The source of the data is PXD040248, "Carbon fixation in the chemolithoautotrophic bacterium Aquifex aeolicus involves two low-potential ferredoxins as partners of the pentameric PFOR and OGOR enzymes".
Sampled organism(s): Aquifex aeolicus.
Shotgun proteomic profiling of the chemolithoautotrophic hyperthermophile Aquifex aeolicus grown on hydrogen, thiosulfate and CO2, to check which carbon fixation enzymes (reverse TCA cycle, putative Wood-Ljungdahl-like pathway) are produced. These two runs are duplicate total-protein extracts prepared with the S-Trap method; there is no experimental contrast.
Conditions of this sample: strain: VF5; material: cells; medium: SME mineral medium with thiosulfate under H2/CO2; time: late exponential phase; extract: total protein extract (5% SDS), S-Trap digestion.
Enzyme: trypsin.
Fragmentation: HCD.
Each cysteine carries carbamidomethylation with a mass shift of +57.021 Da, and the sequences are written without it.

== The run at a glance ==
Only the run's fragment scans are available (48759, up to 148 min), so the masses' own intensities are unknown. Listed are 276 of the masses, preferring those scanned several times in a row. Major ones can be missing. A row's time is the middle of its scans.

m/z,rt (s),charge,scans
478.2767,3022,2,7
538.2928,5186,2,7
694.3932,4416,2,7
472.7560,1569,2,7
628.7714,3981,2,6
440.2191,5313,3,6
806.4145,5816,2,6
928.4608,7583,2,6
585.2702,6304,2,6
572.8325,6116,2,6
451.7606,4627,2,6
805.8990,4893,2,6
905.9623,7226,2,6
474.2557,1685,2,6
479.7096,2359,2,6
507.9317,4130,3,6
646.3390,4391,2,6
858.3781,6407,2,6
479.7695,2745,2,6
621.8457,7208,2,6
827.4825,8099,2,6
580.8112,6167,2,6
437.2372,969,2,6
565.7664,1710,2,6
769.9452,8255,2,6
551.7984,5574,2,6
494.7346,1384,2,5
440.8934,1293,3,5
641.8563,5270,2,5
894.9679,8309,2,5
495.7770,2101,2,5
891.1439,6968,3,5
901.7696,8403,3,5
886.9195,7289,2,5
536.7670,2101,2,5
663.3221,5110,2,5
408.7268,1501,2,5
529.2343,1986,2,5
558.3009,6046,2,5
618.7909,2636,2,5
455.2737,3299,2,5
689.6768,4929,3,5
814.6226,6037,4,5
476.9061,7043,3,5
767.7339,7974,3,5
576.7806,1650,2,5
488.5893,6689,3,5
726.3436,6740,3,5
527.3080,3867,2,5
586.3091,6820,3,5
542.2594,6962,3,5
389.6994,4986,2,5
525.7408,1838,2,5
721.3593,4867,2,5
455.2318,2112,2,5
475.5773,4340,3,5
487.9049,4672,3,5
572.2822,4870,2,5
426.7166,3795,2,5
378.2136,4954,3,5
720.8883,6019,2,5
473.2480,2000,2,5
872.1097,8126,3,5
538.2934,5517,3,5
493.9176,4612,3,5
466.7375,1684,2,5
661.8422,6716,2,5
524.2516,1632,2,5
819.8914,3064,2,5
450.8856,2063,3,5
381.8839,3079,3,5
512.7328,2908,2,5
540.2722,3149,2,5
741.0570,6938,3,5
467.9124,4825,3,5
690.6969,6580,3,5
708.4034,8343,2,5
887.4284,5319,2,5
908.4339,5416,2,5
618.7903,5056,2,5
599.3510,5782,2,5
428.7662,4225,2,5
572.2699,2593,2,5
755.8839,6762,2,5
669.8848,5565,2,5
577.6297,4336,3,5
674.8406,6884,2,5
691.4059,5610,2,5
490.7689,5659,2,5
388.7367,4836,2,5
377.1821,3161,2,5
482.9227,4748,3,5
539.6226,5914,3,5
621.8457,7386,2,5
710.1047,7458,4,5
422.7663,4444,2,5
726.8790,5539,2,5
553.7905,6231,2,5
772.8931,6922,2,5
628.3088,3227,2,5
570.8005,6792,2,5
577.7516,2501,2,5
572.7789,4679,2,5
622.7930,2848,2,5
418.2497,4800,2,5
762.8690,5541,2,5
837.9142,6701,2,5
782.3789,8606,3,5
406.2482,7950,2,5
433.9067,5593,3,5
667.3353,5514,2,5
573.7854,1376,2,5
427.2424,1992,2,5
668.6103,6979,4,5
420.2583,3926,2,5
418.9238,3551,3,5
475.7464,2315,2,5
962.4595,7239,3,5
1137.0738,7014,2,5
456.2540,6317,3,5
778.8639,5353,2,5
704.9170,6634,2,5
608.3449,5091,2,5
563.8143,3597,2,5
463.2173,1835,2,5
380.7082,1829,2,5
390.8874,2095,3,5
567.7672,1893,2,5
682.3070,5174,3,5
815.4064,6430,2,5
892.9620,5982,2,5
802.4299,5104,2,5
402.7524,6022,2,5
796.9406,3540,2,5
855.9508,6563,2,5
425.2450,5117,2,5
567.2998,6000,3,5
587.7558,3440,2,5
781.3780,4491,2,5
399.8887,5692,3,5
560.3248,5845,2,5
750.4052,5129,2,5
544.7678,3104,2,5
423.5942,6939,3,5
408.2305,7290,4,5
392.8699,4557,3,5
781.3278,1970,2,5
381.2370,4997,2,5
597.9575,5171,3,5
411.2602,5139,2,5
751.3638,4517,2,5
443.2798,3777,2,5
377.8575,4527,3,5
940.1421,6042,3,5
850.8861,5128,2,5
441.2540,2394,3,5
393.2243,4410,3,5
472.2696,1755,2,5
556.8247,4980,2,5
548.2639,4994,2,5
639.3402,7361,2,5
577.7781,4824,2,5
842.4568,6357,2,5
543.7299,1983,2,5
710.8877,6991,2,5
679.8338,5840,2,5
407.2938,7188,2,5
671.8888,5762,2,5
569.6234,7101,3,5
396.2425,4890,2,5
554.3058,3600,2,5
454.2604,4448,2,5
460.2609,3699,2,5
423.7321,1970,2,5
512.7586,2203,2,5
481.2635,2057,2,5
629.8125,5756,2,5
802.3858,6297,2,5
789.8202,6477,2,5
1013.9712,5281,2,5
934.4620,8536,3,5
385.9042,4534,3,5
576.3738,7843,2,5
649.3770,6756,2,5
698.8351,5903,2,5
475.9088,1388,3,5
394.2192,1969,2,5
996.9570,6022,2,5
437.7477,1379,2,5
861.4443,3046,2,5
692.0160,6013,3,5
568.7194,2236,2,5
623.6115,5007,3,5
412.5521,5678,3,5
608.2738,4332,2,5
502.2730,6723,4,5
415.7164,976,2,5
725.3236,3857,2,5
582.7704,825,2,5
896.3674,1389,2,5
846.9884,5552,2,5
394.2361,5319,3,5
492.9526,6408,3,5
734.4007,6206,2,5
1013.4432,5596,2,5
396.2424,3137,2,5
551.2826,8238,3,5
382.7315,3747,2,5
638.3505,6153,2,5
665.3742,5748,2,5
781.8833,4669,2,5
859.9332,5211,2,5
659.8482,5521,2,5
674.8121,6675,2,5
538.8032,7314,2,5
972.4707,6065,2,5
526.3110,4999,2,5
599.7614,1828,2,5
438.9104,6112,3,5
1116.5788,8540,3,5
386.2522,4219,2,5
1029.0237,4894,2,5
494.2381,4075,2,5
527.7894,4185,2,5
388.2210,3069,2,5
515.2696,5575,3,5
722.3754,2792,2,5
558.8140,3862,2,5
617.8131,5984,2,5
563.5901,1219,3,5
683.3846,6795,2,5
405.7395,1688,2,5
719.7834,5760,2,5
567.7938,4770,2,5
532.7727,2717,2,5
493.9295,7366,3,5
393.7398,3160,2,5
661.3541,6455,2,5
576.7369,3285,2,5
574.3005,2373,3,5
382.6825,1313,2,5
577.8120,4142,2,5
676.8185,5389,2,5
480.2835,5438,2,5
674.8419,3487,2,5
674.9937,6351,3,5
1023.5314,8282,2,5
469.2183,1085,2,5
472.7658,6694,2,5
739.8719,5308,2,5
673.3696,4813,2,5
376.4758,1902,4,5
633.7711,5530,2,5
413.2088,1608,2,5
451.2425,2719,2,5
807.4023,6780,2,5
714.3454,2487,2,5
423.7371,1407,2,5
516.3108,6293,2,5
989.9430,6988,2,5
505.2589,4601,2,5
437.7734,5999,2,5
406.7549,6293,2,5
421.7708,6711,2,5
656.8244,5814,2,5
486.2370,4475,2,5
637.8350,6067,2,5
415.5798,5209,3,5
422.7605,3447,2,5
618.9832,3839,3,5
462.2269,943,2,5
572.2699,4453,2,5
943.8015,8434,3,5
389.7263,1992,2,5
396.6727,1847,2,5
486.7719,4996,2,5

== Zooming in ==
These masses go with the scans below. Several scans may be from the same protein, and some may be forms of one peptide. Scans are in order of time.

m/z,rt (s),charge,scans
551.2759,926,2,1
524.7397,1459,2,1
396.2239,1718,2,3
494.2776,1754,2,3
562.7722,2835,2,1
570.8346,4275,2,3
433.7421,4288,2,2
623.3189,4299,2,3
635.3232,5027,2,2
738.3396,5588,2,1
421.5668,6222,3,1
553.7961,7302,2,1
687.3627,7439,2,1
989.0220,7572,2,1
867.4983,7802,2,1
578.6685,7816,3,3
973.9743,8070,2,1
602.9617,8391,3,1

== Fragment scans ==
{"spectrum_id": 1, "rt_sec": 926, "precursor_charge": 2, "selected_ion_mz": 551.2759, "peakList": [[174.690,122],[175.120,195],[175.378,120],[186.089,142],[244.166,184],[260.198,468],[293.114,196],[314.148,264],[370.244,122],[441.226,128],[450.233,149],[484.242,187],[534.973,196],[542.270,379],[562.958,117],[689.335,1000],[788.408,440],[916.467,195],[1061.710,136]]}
Rank 1: ANQVFTHER
Match confidence: almost certain
Peak assignments:
175.120: y1
441.226: y3
542.270: y4
689.335: y5
788.408: y6
916.467: y7
186.089: b2
314.148: b3

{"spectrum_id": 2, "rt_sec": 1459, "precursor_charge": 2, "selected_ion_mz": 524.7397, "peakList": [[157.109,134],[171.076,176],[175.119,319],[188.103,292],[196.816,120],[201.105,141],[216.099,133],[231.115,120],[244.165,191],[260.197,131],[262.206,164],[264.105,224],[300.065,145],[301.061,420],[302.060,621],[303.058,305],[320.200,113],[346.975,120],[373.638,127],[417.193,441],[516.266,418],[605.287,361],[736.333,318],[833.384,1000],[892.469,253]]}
Rank 1: NTPMEEATR
Match confidence: almost certain
Peak assignments:
175.119: y1
605.287: y5
736.333: y6
833.384: y7
417.193: y7^2
216.099: b2
157.109: y1-H2O
188.103: a2

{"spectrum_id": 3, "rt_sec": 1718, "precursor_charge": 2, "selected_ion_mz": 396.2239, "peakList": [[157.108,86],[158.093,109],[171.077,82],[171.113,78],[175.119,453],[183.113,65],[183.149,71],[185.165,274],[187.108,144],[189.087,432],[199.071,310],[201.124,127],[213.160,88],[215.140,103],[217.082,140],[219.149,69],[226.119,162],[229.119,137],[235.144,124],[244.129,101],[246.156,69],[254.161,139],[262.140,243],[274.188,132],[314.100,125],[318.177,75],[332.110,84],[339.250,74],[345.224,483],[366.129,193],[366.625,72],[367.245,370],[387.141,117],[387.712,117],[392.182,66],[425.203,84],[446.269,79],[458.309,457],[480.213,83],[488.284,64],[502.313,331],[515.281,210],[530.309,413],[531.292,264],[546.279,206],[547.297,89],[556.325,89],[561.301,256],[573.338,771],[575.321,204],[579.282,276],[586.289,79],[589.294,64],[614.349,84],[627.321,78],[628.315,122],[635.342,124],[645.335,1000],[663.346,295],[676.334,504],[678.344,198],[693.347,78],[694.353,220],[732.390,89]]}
Rank 1: LFEGGIR
Match confidence: highly likely
Peak assignments:
175.119: y1
345.224: y3
531.292: y5
678.344: y6
157.108: y1-H2O
158.093: y1-NH3
387.712: precursor-NH3^2

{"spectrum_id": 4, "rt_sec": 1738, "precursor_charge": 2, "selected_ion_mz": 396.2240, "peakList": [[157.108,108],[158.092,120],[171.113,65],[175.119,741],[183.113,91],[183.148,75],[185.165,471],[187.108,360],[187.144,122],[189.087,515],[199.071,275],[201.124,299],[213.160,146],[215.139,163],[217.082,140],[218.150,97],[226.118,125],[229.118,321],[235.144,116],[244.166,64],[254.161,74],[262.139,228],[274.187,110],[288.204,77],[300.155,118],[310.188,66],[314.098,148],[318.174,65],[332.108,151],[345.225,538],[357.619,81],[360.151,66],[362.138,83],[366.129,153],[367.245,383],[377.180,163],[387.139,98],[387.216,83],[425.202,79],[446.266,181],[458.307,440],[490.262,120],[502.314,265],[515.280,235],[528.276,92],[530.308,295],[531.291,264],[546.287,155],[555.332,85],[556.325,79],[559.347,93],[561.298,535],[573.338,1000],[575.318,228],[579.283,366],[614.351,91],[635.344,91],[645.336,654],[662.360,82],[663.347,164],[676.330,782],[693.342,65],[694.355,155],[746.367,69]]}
The same precursor as scan 3 and at about the same time. Shared peaks include that scan's y1, y3 and y5.
Rank 1: LFEGGIR
Match confidence: highly likely
Peak assignments:
175.119: y1
288.204: y2
345.225: y3
531.291: y5
157.108: y1-H2O
158.092: y1-NH3
387.216: precursor-H2O^2
Further peaks fit a co-eluting peptide: IDALSDR (2+), giving b2 229.118, b3 300.155, y3 377.180, y4 490.262, y5 561.298, y6 676.330

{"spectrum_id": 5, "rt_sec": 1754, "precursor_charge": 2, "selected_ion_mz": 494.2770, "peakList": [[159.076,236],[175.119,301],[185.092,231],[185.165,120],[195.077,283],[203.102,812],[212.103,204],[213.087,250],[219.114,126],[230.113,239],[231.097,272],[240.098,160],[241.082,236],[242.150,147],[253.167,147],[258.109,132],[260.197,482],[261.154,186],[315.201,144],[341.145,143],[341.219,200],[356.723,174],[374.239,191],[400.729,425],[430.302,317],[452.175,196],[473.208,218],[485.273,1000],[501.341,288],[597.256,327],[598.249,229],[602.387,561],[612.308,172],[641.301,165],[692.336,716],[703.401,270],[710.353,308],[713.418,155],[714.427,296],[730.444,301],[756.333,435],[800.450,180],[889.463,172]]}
Rank 1: QEQTAGIIK
Match confidence: almost certain
Peak assignments:
260.197: y2
430.302: y4
501.341: y5
602.387: y6
730.444: y7
258.109: b2
713.418: y7-NH3
356.723: y7-H2O^2
240.098: b2-H2O
241.082: b2-NH3
598.249: b6-NH3
710.353: b7-H2O
230.113: a2
485.273: precursor-H2O^2
242.150: AGI internal

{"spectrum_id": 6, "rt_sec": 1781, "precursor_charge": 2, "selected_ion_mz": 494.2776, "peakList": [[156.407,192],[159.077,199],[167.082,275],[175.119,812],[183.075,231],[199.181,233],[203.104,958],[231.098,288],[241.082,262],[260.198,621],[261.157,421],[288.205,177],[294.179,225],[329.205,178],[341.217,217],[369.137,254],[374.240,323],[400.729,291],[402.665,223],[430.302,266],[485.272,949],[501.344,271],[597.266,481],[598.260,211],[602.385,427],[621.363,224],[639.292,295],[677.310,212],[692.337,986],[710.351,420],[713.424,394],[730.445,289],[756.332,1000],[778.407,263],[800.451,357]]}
The same precursor as scan 5 and at about the same time. Recurring here: that scan's y2, y4, y5, y6 and y7.
Rank 1: QEQTAGIIK
Match confidence: almost certain
Peak assignments:
260.198: y2
430.302: y4
501.344: y5
602.385: y6
730.445: y7
713.424: y7-NH3
241.082: b2-NH3
369.137: b3-NH3
597.266: b6-H2O
710.351: b7-H2O
485.272: precursor-H2O^2

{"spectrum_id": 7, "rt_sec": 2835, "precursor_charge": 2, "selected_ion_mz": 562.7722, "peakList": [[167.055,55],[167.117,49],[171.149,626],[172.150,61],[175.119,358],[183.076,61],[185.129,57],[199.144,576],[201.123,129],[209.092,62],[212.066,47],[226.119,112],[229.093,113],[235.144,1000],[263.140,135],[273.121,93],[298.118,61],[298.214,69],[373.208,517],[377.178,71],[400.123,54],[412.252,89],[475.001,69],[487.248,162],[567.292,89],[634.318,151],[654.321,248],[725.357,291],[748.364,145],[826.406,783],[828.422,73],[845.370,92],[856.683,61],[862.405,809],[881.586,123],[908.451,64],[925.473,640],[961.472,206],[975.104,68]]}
Rank 1: YVNNFNPEK
Match confidence: almost certain
Peak assignments:
373.208: y3
487.248: y4
634.318: y5
748.364: y6
862.405: y7
961.472: y8
263.140: b2
377.178: b3
845.370: y7-NH3
235.144: a2
Further peaks fit a co-eluting peptide: VVVTASYTQR (2+), giving y1 175.119, b2 199.144, b3 298.214, y4 567.292, y5 654.321, y6 725.357, y7 826.406, y8 925.473

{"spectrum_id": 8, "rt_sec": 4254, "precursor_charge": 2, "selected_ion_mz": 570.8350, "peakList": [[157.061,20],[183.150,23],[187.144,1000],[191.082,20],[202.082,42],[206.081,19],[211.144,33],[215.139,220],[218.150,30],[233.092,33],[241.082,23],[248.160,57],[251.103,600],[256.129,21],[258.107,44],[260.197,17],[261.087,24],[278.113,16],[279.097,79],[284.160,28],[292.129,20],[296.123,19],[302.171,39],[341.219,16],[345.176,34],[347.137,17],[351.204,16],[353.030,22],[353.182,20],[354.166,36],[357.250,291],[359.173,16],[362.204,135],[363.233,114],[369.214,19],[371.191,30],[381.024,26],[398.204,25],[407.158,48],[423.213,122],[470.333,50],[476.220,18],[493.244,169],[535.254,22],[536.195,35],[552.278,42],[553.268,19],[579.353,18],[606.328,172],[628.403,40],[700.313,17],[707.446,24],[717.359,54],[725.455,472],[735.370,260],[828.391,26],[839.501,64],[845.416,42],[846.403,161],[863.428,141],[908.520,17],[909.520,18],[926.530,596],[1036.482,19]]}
Rank 1: TISNPGTLPIK
Match confidence: almost certain
Peak assignments:
260.197: y2
357.250: y3
470.333: y4
628.403: y6
725.455: y7
363.233: y7^2
839.501: y8
926.530: y9
215.139: b2
302.171: b3
707.446: y7-H2O
908.520: y9-H2O
284.160: b3-H2O
398.204: b4-H2O
552.278: b6-H2O
187.144: a2
183.150: LP-CO internal
202.082: SN internal
211.144: LP internal
256.129: PGT internal
369.214: PGTL internal
579.353: PGTLPI internal
909.520: y9-H2O isotope

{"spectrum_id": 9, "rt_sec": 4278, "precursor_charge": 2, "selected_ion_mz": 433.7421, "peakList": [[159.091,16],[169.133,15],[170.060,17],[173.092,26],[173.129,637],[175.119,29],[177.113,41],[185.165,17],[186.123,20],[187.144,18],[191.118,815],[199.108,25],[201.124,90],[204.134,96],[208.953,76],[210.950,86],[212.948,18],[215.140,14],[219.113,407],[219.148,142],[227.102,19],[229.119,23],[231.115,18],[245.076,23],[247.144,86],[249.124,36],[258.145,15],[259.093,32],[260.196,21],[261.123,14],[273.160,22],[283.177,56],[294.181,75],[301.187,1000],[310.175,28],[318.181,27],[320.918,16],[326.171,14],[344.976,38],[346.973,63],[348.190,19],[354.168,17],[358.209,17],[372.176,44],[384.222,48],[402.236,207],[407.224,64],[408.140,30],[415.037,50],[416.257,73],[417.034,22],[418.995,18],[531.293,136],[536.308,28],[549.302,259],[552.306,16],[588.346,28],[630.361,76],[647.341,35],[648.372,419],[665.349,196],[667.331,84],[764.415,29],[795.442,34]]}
Rank 1: AFVFTPGK
Match confidence: almost certain
Peak assignments:
204.134: y2
301.187: y3
402.236: y4
549.302: y5
648.372: y6
795.442: y7
219.113: b2
318.181: b3
186.123: y2-H2O
283.177: y3-H2O
384.222: y4-H2O
531.293: y5-H2O
630.361: y6-H2O
191.118: a2
199.108: TP internal
219.148: FV-CO internal
231.115: FT-H2O internal
247.144: FV internal
249.124: FT internal
348.190: VFT internal

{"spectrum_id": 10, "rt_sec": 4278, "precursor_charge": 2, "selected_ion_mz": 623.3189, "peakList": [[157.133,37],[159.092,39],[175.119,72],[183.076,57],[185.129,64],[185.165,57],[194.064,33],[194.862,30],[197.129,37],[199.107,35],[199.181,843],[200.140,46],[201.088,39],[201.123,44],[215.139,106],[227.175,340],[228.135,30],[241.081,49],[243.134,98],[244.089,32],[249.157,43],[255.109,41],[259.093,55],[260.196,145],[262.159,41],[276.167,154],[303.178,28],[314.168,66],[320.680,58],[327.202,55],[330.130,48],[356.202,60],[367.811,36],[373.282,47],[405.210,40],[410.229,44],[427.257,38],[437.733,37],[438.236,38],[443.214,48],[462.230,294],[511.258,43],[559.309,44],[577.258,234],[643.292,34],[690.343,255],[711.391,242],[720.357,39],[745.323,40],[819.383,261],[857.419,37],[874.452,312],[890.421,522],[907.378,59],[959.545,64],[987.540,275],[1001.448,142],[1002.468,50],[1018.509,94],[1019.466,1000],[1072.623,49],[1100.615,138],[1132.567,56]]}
Rank 1: LIEAELDGETR
Match confidence: almost certain
Peak assignments:
175.119: y1
276.167: y2
405.210: y3
462.230: y4
577.258: y5
690.343: y6
819.383: y7
890.421: y8
1019.466: y9
227.175: b2
427.257: b4
1001.448: y9-H2O
199.181: a2
183.076: EA-H2O internal
201.088: EA internal
215.139: IE-CO internal
243.134: IE internal
330.130: EAE internal
443.214: IEAE internal

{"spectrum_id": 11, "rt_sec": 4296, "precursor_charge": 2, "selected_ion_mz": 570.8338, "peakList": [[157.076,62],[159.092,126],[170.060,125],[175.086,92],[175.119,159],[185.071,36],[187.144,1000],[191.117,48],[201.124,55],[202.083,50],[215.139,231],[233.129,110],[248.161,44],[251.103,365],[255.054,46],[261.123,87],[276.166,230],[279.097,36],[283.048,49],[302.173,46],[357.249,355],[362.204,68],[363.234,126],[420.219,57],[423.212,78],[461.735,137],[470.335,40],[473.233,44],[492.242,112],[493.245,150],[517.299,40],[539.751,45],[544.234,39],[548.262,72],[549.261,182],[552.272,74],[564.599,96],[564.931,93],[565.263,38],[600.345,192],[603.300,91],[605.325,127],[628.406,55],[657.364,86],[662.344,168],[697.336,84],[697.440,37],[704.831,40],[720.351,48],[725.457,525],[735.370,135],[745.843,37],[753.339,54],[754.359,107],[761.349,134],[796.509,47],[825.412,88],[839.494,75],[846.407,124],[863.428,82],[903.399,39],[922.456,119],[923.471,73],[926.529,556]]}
The same precursor as scan 8. Recurring here: that scan's b3, y3, y4, y6, y7, y7^2, y8 and y9.
Rank 1: TISNPGTLPIK
Match confidence: almost certain
Peak assignments:
357.249: y3
470.335: y4
628.406: y6
725.457: y7
363.234: y7^2
839.494: y8
926.529: y9
215.139: b2
302.173: b3
552.272: b6-H2O
187.144: a2

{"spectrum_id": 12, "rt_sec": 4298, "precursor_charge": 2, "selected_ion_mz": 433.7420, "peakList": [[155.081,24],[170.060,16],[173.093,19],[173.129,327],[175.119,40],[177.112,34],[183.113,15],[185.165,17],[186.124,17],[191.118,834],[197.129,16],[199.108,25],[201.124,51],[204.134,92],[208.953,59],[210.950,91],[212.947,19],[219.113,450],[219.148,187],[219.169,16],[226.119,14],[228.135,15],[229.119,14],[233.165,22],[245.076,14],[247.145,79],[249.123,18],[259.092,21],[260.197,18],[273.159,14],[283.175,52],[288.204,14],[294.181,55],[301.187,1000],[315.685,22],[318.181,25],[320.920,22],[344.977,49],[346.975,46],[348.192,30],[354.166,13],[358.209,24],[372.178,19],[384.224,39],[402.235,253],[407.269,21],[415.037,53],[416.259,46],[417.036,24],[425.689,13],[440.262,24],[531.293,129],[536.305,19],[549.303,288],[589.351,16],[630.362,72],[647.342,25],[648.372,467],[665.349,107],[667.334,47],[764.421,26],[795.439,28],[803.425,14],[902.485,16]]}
The same precursor as scan 9 and at about the same time. Recurring here: that scan's b2, b3, y2, y3, y4, y5, y6 and y7.
Rank 1: AFVFTPGK
Match confidence: almost certain
Peak assignments:
204.134: y2
301.187: y3
402.235: y4
549.303: y5
648.372: y6
795.439: y7
219.113: b2
318.181: b3
186.124: y2-H2O
283.175: y3-H2O
384.224: y4-H2O
531.293: y5-H2O
630.362: y6-H2O
315.685: y6-H2O^2
191.118: a2
155.081: PG internal
199.108: TP internal
219.148: FV-CO internal
247.145: FV internal
249.123: FT internal
348.192: VFT internal

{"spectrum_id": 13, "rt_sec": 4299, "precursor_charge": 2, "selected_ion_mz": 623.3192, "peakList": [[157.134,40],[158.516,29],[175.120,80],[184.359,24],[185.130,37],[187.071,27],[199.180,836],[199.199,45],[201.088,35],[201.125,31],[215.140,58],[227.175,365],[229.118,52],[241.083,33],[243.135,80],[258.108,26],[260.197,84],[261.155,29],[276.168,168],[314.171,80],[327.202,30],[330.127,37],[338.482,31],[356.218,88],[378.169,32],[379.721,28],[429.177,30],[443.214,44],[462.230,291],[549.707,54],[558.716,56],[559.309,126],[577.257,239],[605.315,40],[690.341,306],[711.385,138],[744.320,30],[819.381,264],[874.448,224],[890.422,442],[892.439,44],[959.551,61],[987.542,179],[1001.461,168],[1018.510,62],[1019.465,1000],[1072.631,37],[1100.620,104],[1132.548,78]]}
Same precursor as scan 10 and at about the same time. Shared peaks include scan 10's y1, y2, y4, y5, y6, y7, y8 and y9.
Rank 1: LIEAELDGETR
Match confidence: almost certain
Peak assignments:
175.120: y1
276.168: y2
462.230: y4
577.257: y5
690.341: y6
819.381: y7
890.422: y8
1019.465: y9
1132.548: y10
227.175: b2
356.218: b3
1001.461: y9-H2O
199.180: a2
187.071: GE internal
201.088: EA internal
201.125: LD-CO internal
215.140: IE-CO internal
229.118: LD internal
243.135: IE internal
314.171: IEA internal
330.127: EAE internal
443.214: IEAE internal

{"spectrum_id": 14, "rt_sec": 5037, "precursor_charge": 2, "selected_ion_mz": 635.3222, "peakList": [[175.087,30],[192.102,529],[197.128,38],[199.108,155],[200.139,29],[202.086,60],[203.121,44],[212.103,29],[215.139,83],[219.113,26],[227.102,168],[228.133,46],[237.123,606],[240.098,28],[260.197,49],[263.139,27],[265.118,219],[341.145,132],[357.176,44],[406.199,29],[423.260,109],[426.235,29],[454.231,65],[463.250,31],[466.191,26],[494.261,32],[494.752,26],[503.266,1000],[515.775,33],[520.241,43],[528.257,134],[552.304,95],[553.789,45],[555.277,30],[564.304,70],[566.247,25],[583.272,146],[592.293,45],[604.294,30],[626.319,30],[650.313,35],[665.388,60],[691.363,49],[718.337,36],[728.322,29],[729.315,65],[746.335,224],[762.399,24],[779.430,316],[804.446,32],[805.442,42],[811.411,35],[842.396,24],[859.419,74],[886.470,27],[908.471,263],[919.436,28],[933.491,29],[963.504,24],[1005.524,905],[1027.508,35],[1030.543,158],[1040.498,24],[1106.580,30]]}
Rank 1: YTPENLEYIK
Match confidence: almost certain
Peak assignments:
260.197: y2
423.260: y3
552.304: y4
665.388: y5
779.430: y6
908.471: y7
1005.524: y8
503.266: y8^2
1106.580: y9
553.789: y9^2
265.118: b2
718.337: b6
762.399: y6-NH3
494.261: y8-H2O^2
494.752: y8-NH3^2
237.123: a2
626.319: precursor-H2O^2
199.108: TP internal
200.139: NL-CO internal
227.102: PE internal
228.133: NL internal
341.145: PEN internal
357.176: ENL internal
406.199: LEY internal
454.231: PENL internal
520.241: NLEY internal
583.272: PENLE internal
746.335: PENLEY internal

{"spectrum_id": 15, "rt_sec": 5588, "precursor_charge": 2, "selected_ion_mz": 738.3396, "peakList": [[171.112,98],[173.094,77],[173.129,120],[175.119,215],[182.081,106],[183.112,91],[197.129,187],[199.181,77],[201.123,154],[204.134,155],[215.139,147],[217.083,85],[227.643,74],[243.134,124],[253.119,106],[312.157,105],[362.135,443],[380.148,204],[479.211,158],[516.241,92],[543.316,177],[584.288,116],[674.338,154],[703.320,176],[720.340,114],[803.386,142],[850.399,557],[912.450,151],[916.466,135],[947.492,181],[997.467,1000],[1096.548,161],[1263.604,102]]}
Rank 1: DTYVFFNNHYR
Match confidence: almost certain
Peak assignments:
175.119: y1
703.320: y5
850.399: y6
997.467: y7
1096.548: y8
217.083: b2
380.148: b3
479.211: b4
362.135: b3-H2O

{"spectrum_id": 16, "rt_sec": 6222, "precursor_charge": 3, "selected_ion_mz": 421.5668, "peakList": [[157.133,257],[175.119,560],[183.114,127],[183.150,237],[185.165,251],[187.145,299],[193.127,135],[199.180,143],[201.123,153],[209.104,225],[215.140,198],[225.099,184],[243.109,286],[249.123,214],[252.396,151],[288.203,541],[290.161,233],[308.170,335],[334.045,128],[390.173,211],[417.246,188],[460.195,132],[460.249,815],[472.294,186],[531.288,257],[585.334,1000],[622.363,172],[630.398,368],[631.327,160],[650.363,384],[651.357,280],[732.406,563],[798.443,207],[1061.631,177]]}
Rank 1: RLSLDFAGIDR
Match confidence: highly likely
Peak assignments:
175.119: y1
460.249: y4
531.288: y5
585.334: b5
732.406: b6

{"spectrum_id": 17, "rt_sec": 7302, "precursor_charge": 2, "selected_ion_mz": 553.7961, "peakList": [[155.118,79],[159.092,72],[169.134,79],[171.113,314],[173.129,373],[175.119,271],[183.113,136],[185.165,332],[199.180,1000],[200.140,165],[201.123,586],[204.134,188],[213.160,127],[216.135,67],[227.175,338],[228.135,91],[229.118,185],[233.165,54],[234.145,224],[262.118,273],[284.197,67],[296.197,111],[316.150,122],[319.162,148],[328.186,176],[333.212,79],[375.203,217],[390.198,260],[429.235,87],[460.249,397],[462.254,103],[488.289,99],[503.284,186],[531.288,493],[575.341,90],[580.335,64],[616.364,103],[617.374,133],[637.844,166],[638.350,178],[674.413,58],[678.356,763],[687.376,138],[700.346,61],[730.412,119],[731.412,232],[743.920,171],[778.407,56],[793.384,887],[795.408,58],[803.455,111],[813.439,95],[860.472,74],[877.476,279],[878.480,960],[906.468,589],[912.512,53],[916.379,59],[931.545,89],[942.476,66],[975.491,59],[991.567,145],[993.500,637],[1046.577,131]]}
Relative to scan 16, the neutral mass is about 156.10 Da lighter. Shared peaks include that scan's y1, y4 and y5. Moved by the same mass: that scan's b5 to 429.235 (b4 here).
Rank 1: LSLDFAGIDR
Match confidence: almost certain
Peak assignments:
175.119: y1
460.249: y4
531.288: y5
678.356: y6
793.384: y7
906.468: y8
993.500: y9
201.123: b2
429.235: b4
975.491: y9-H2O
183.113: b2-H2O
296.197: b3-H2O
173.129: a2
316.150: SLD internal
Further peaks fit a co-eluting peptide: AVLVDIDKEVIEVSK (3+), giving b2 171.113, y2 234.145, b3 284.197, y3 333.212, y4 462.254, y5 575.341, y6 674.413, y7 803.455, y8 931.545, y9 1046.577

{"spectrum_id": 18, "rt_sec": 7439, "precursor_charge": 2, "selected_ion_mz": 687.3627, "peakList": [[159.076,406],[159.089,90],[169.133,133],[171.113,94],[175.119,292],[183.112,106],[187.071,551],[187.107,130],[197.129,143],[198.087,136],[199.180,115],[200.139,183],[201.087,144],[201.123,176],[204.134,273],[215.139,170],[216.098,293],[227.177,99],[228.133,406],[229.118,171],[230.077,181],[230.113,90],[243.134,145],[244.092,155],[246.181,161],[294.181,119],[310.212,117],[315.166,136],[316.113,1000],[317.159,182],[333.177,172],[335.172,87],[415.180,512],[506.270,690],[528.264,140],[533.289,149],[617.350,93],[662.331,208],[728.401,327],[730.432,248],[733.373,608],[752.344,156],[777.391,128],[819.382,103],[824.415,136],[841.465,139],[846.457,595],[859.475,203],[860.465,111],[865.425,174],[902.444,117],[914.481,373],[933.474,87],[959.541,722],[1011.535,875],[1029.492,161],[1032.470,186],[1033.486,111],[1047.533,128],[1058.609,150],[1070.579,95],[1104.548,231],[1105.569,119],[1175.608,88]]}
Rank 1: DAEVLLAETVEGK
Match confidence: almost certain
Peak assignments:
204.134: y2
333.177: y3
533.289: y5
662.331: y6
733.373: y7
846.457: y8
959.541: y9
1058.609: y10
187.071: b2
316.113: b3
415.180: b4
528.264: b5
187.107: y2-NH3
315.166: y3-H2O
159.076: a2

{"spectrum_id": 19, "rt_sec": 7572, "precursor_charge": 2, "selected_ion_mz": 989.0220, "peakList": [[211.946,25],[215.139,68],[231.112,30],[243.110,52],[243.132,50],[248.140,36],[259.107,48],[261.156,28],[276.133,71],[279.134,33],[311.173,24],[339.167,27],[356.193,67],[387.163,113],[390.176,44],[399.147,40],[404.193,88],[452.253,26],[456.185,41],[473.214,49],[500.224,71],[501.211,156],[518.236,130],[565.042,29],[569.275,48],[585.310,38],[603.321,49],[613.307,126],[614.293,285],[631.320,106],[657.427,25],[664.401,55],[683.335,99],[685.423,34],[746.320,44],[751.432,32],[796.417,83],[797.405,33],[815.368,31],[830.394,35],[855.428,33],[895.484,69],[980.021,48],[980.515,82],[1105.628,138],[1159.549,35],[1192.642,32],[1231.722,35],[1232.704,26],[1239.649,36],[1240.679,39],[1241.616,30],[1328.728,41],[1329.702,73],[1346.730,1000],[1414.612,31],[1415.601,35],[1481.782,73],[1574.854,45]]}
Rank 1: QFQNIPGSPIVLSATYNK
Match confidence: almost certain
Peak assignments:
261.156: y2
683.335: y6
796.417: y7
895.484: y8
1105.628: y10
1192.642: y11
1346.730: y13
276.133: b2
404.193: b3
518.236: b4
631.320: b5
1328.728: y13-H2O
1329.702: y13-NH3
259.107: b2-NH3
387.163: b3-NH3
500.224: b4-H2O
501.211: b4-NH3
613.307: b5-H2O
614.293: b5-NH3
248.140: a2
603.321: a5
980.021: precursor-H2O^2
980.515: precursor-NH3^2
243.110: QN internal
339.167: PGSP internal
356.193: QNI internal
390.176: FQN internal
452.253: PGSPI internal

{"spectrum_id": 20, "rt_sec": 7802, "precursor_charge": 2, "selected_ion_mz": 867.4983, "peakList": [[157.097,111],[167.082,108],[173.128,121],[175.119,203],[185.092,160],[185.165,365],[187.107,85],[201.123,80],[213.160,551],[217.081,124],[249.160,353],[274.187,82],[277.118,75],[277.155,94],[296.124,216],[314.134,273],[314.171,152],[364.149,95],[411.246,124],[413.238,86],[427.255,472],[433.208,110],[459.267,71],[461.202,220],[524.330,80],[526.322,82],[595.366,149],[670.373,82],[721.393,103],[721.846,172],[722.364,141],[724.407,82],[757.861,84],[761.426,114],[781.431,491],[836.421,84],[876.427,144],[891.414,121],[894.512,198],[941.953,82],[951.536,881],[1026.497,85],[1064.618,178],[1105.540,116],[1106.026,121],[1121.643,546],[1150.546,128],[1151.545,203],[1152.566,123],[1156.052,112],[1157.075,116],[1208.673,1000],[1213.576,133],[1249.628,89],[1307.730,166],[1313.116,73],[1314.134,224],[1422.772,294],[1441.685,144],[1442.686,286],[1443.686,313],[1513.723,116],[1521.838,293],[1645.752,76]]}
Rank 1: IVVDVSGLGLGEALHVR
Match confidence: almost certain
Peak assignments:
175.119: y1
274.187: y2
411.246: y3
524.330: y4
595.366: y5
724.407: y6
781.431: y7
894.512: y8
951.536: y9
1064.618: y10
1121.643: y11
1208.673: y12
1307.730: y13
1422.772: y14
1521.838: y15
761.426: y15^2
213.160: b2
427.255: b4
526.322: b5
670.373: b7
185.165: a2
187.107: VS internal
314.171: VVD internal
413.238: VVDV internal

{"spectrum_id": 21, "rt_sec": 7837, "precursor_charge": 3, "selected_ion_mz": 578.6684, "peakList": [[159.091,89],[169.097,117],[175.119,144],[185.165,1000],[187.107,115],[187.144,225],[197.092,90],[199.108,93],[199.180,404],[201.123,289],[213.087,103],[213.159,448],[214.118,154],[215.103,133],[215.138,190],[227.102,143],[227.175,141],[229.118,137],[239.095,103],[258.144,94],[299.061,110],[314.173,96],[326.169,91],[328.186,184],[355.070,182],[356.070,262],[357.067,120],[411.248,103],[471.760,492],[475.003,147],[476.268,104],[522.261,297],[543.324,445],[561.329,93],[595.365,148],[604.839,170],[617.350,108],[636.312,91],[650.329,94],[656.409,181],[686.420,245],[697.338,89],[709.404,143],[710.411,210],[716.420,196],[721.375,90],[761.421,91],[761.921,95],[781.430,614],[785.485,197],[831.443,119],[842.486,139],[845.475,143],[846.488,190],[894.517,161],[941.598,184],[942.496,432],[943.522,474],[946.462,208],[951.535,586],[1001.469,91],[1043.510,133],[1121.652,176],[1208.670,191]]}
The same neutral mass as scan 20, at another charge. The peaks in common include scan 20's y3, y5, y7, y8, y9, y11, y12 and y15^2.
Rank 1: IVVDVSGLGLGEALHVR
Match confidence: almost certain
Peak assignments:
175.119: y1
411.248: y3
595.365: y5
781.430: y7
894.517: y8
951.535: y9
476.268: y9^2
1121.652: y11
561.329: y11^2
1208.670: y12
604.839: y12^2
761.421: y15^2
213.159: b2
185.165: a2
258.144: SGL internal
314.173: VVD internal
761.921: y15^2 isotope

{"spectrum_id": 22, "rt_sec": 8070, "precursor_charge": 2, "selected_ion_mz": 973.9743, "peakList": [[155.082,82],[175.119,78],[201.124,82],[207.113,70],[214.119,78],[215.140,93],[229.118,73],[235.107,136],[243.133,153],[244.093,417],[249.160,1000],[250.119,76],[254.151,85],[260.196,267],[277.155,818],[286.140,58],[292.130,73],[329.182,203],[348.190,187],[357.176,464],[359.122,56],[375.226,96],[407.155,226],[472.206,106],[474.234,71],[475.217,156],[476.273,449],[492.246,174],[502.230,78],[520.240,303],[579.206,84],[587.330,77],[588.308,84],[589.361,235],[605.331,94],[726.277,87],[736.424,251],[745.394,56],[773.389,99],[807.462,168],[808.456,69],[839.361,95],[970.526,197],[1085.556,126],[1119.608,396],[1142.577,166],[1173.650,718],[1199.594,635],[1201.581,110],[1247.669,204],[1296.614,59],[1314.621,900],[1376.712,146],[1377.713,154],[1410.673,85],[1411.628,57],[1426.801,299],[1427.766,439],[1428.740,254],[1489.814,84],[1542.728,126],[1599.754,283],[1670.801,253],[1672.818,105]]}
Rank 1: LYAGDIDGGDYAFITDIK
Match confidence: almost certain
Peak assignments:
260.196: y2
375.226: y3
476.273: y4
589.361: y5
736.424: y6
807.462: y7
970.526: y8
1085.556: y9
1142.577: y10
1199.594: y11
1314.621: y12
1542.728: y14
1599.754: y15
1670.801: y16
277.155: b2
348.190: b3
520.240: b5
1296.614: y12-H2O
1410.673: y13-NH3
502.230: b5-H2O
249.160: a2
492.246: a5
201.124: DI-CO internal
207.113: YA-CO internal
215.140: IT internal
229.118: DI internal
235.107: YA internal
244.093: AGD internal
286.140: GDI internal
292.130: YAG internal
357.176: AGDI internal
407.155: YAGD internal

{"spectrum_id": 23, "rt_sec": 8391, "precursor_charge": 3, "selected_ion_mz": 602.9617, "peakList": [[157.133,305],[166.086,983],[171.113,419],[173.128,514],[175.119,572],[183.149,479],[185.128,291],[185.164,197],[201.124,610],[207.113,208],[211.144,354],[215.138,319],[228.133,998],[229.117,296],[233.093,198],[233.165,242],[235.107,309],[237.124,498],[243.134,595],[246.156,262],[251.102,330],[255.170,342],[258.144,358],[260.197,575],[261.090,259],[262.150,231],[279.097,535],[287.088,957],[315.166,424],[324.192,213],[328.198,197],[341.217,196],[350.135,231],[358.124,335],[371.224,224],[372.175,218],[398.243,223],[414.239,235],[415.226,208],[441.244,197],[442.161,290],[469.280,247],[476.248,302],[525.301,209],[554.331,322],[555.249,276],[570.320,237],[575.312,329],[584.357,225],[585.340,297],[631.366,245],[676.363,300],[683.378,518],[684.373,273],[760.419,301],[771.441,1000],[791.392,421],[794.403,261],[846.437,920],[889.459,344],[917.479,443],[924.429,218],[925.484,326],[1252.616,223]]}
Rank 1: YDYLYSIEELEEIK
Match confidence: almost certain
Peak assignments:
260.197: y2
631.366: y5
760.419: y6
889.459: y7
1252.616: y10
279.097: b2
442.161: b3
555.249: b4
371.224: y3-H2O
261.090: b2-H2O
251.102: a2

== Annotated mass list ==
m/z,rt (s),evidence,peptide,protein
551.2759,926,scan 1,ANQVFTHER,DUF72 domain-containing protein (O67407)
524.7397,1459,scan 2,NTPMEEATR,Curli production assembly/transport component CsgG (O67219)
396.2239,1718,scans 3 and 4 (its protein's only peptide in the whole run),LFEGGIR,aq_448 (rests on one peptide)
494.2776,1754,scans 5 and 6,QEQTAGIIK,Curli production assembly/transport component CsgG (O67219)
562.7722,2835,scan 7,YVNNFNPEK,Curli production assembly/transport component CsgG (O67219)
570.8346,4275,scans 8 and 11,TISNPGTLPIK,aq_758
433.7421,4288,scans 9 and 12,AFVFTPGK,aq_758
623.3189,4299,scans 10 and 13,LIEAELDGETR,ctc
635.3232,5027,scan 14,YTPENLEYIK,DUF72 domain-containing protein (O67407)
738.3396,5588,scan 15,DTYVFFNNHYR,DUF72 domain-containing protein (O67407)
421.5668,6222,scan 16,RLSLDFAGIDR,DUF72 domain-containing protein (O67407)
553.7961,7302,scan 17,LSLDFAGIDR,DUF72 domain-containing protein (O67407)
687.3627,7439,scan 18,DAEVLLAETVEGK,Curli production assembly/transport component CsgG (O67219)
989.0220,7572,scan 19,QFQNIPGSPIVLSATYNK,aq_758
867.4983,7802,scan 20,IVVDVSGLGLGEALHVR,ctc
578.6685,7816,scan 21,IVVDVSGLGLGEALHVR,ctc
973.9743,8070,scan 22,LYAGDIDGGDYAFITDIK,Curli production assembly/transport component CsgG (O67219)
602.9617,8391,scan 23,YDYLYSIEELEEIK,DUF72 domain-containing protein (O67407)

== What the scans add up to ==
- Scans 1, 14, 15, 16, 17 and 23: 6 peptides of DUF72 domain-containing protein (aq_1408, O67407). These scans cover residues 75-83, 120-140, 211-224 and 235-245 of its 279 residues.
- Scans 2, 5, 6, 7, 18 and 22: 5 peptides of Curli production assembly/transport component CsgG (aq_1148, O67219). These scans cover residues 187-199, 227-235, 268-276, 334-342 and 441-458 of its 462 residues.
- Scans 8, 9, 11, 12 and 19: 3 peptides of Uncharacterized protein aq_758 (aq_758, O66960). These scans cover residues 33-50, 58-68 and 73-80 of its 165 residues.
- Scans 10, 13, 20 and 21: 2 peptides of General stress protein CTC (ctc, O66678). These scans cover residues 8-18 and 89-105 of its 151 residues.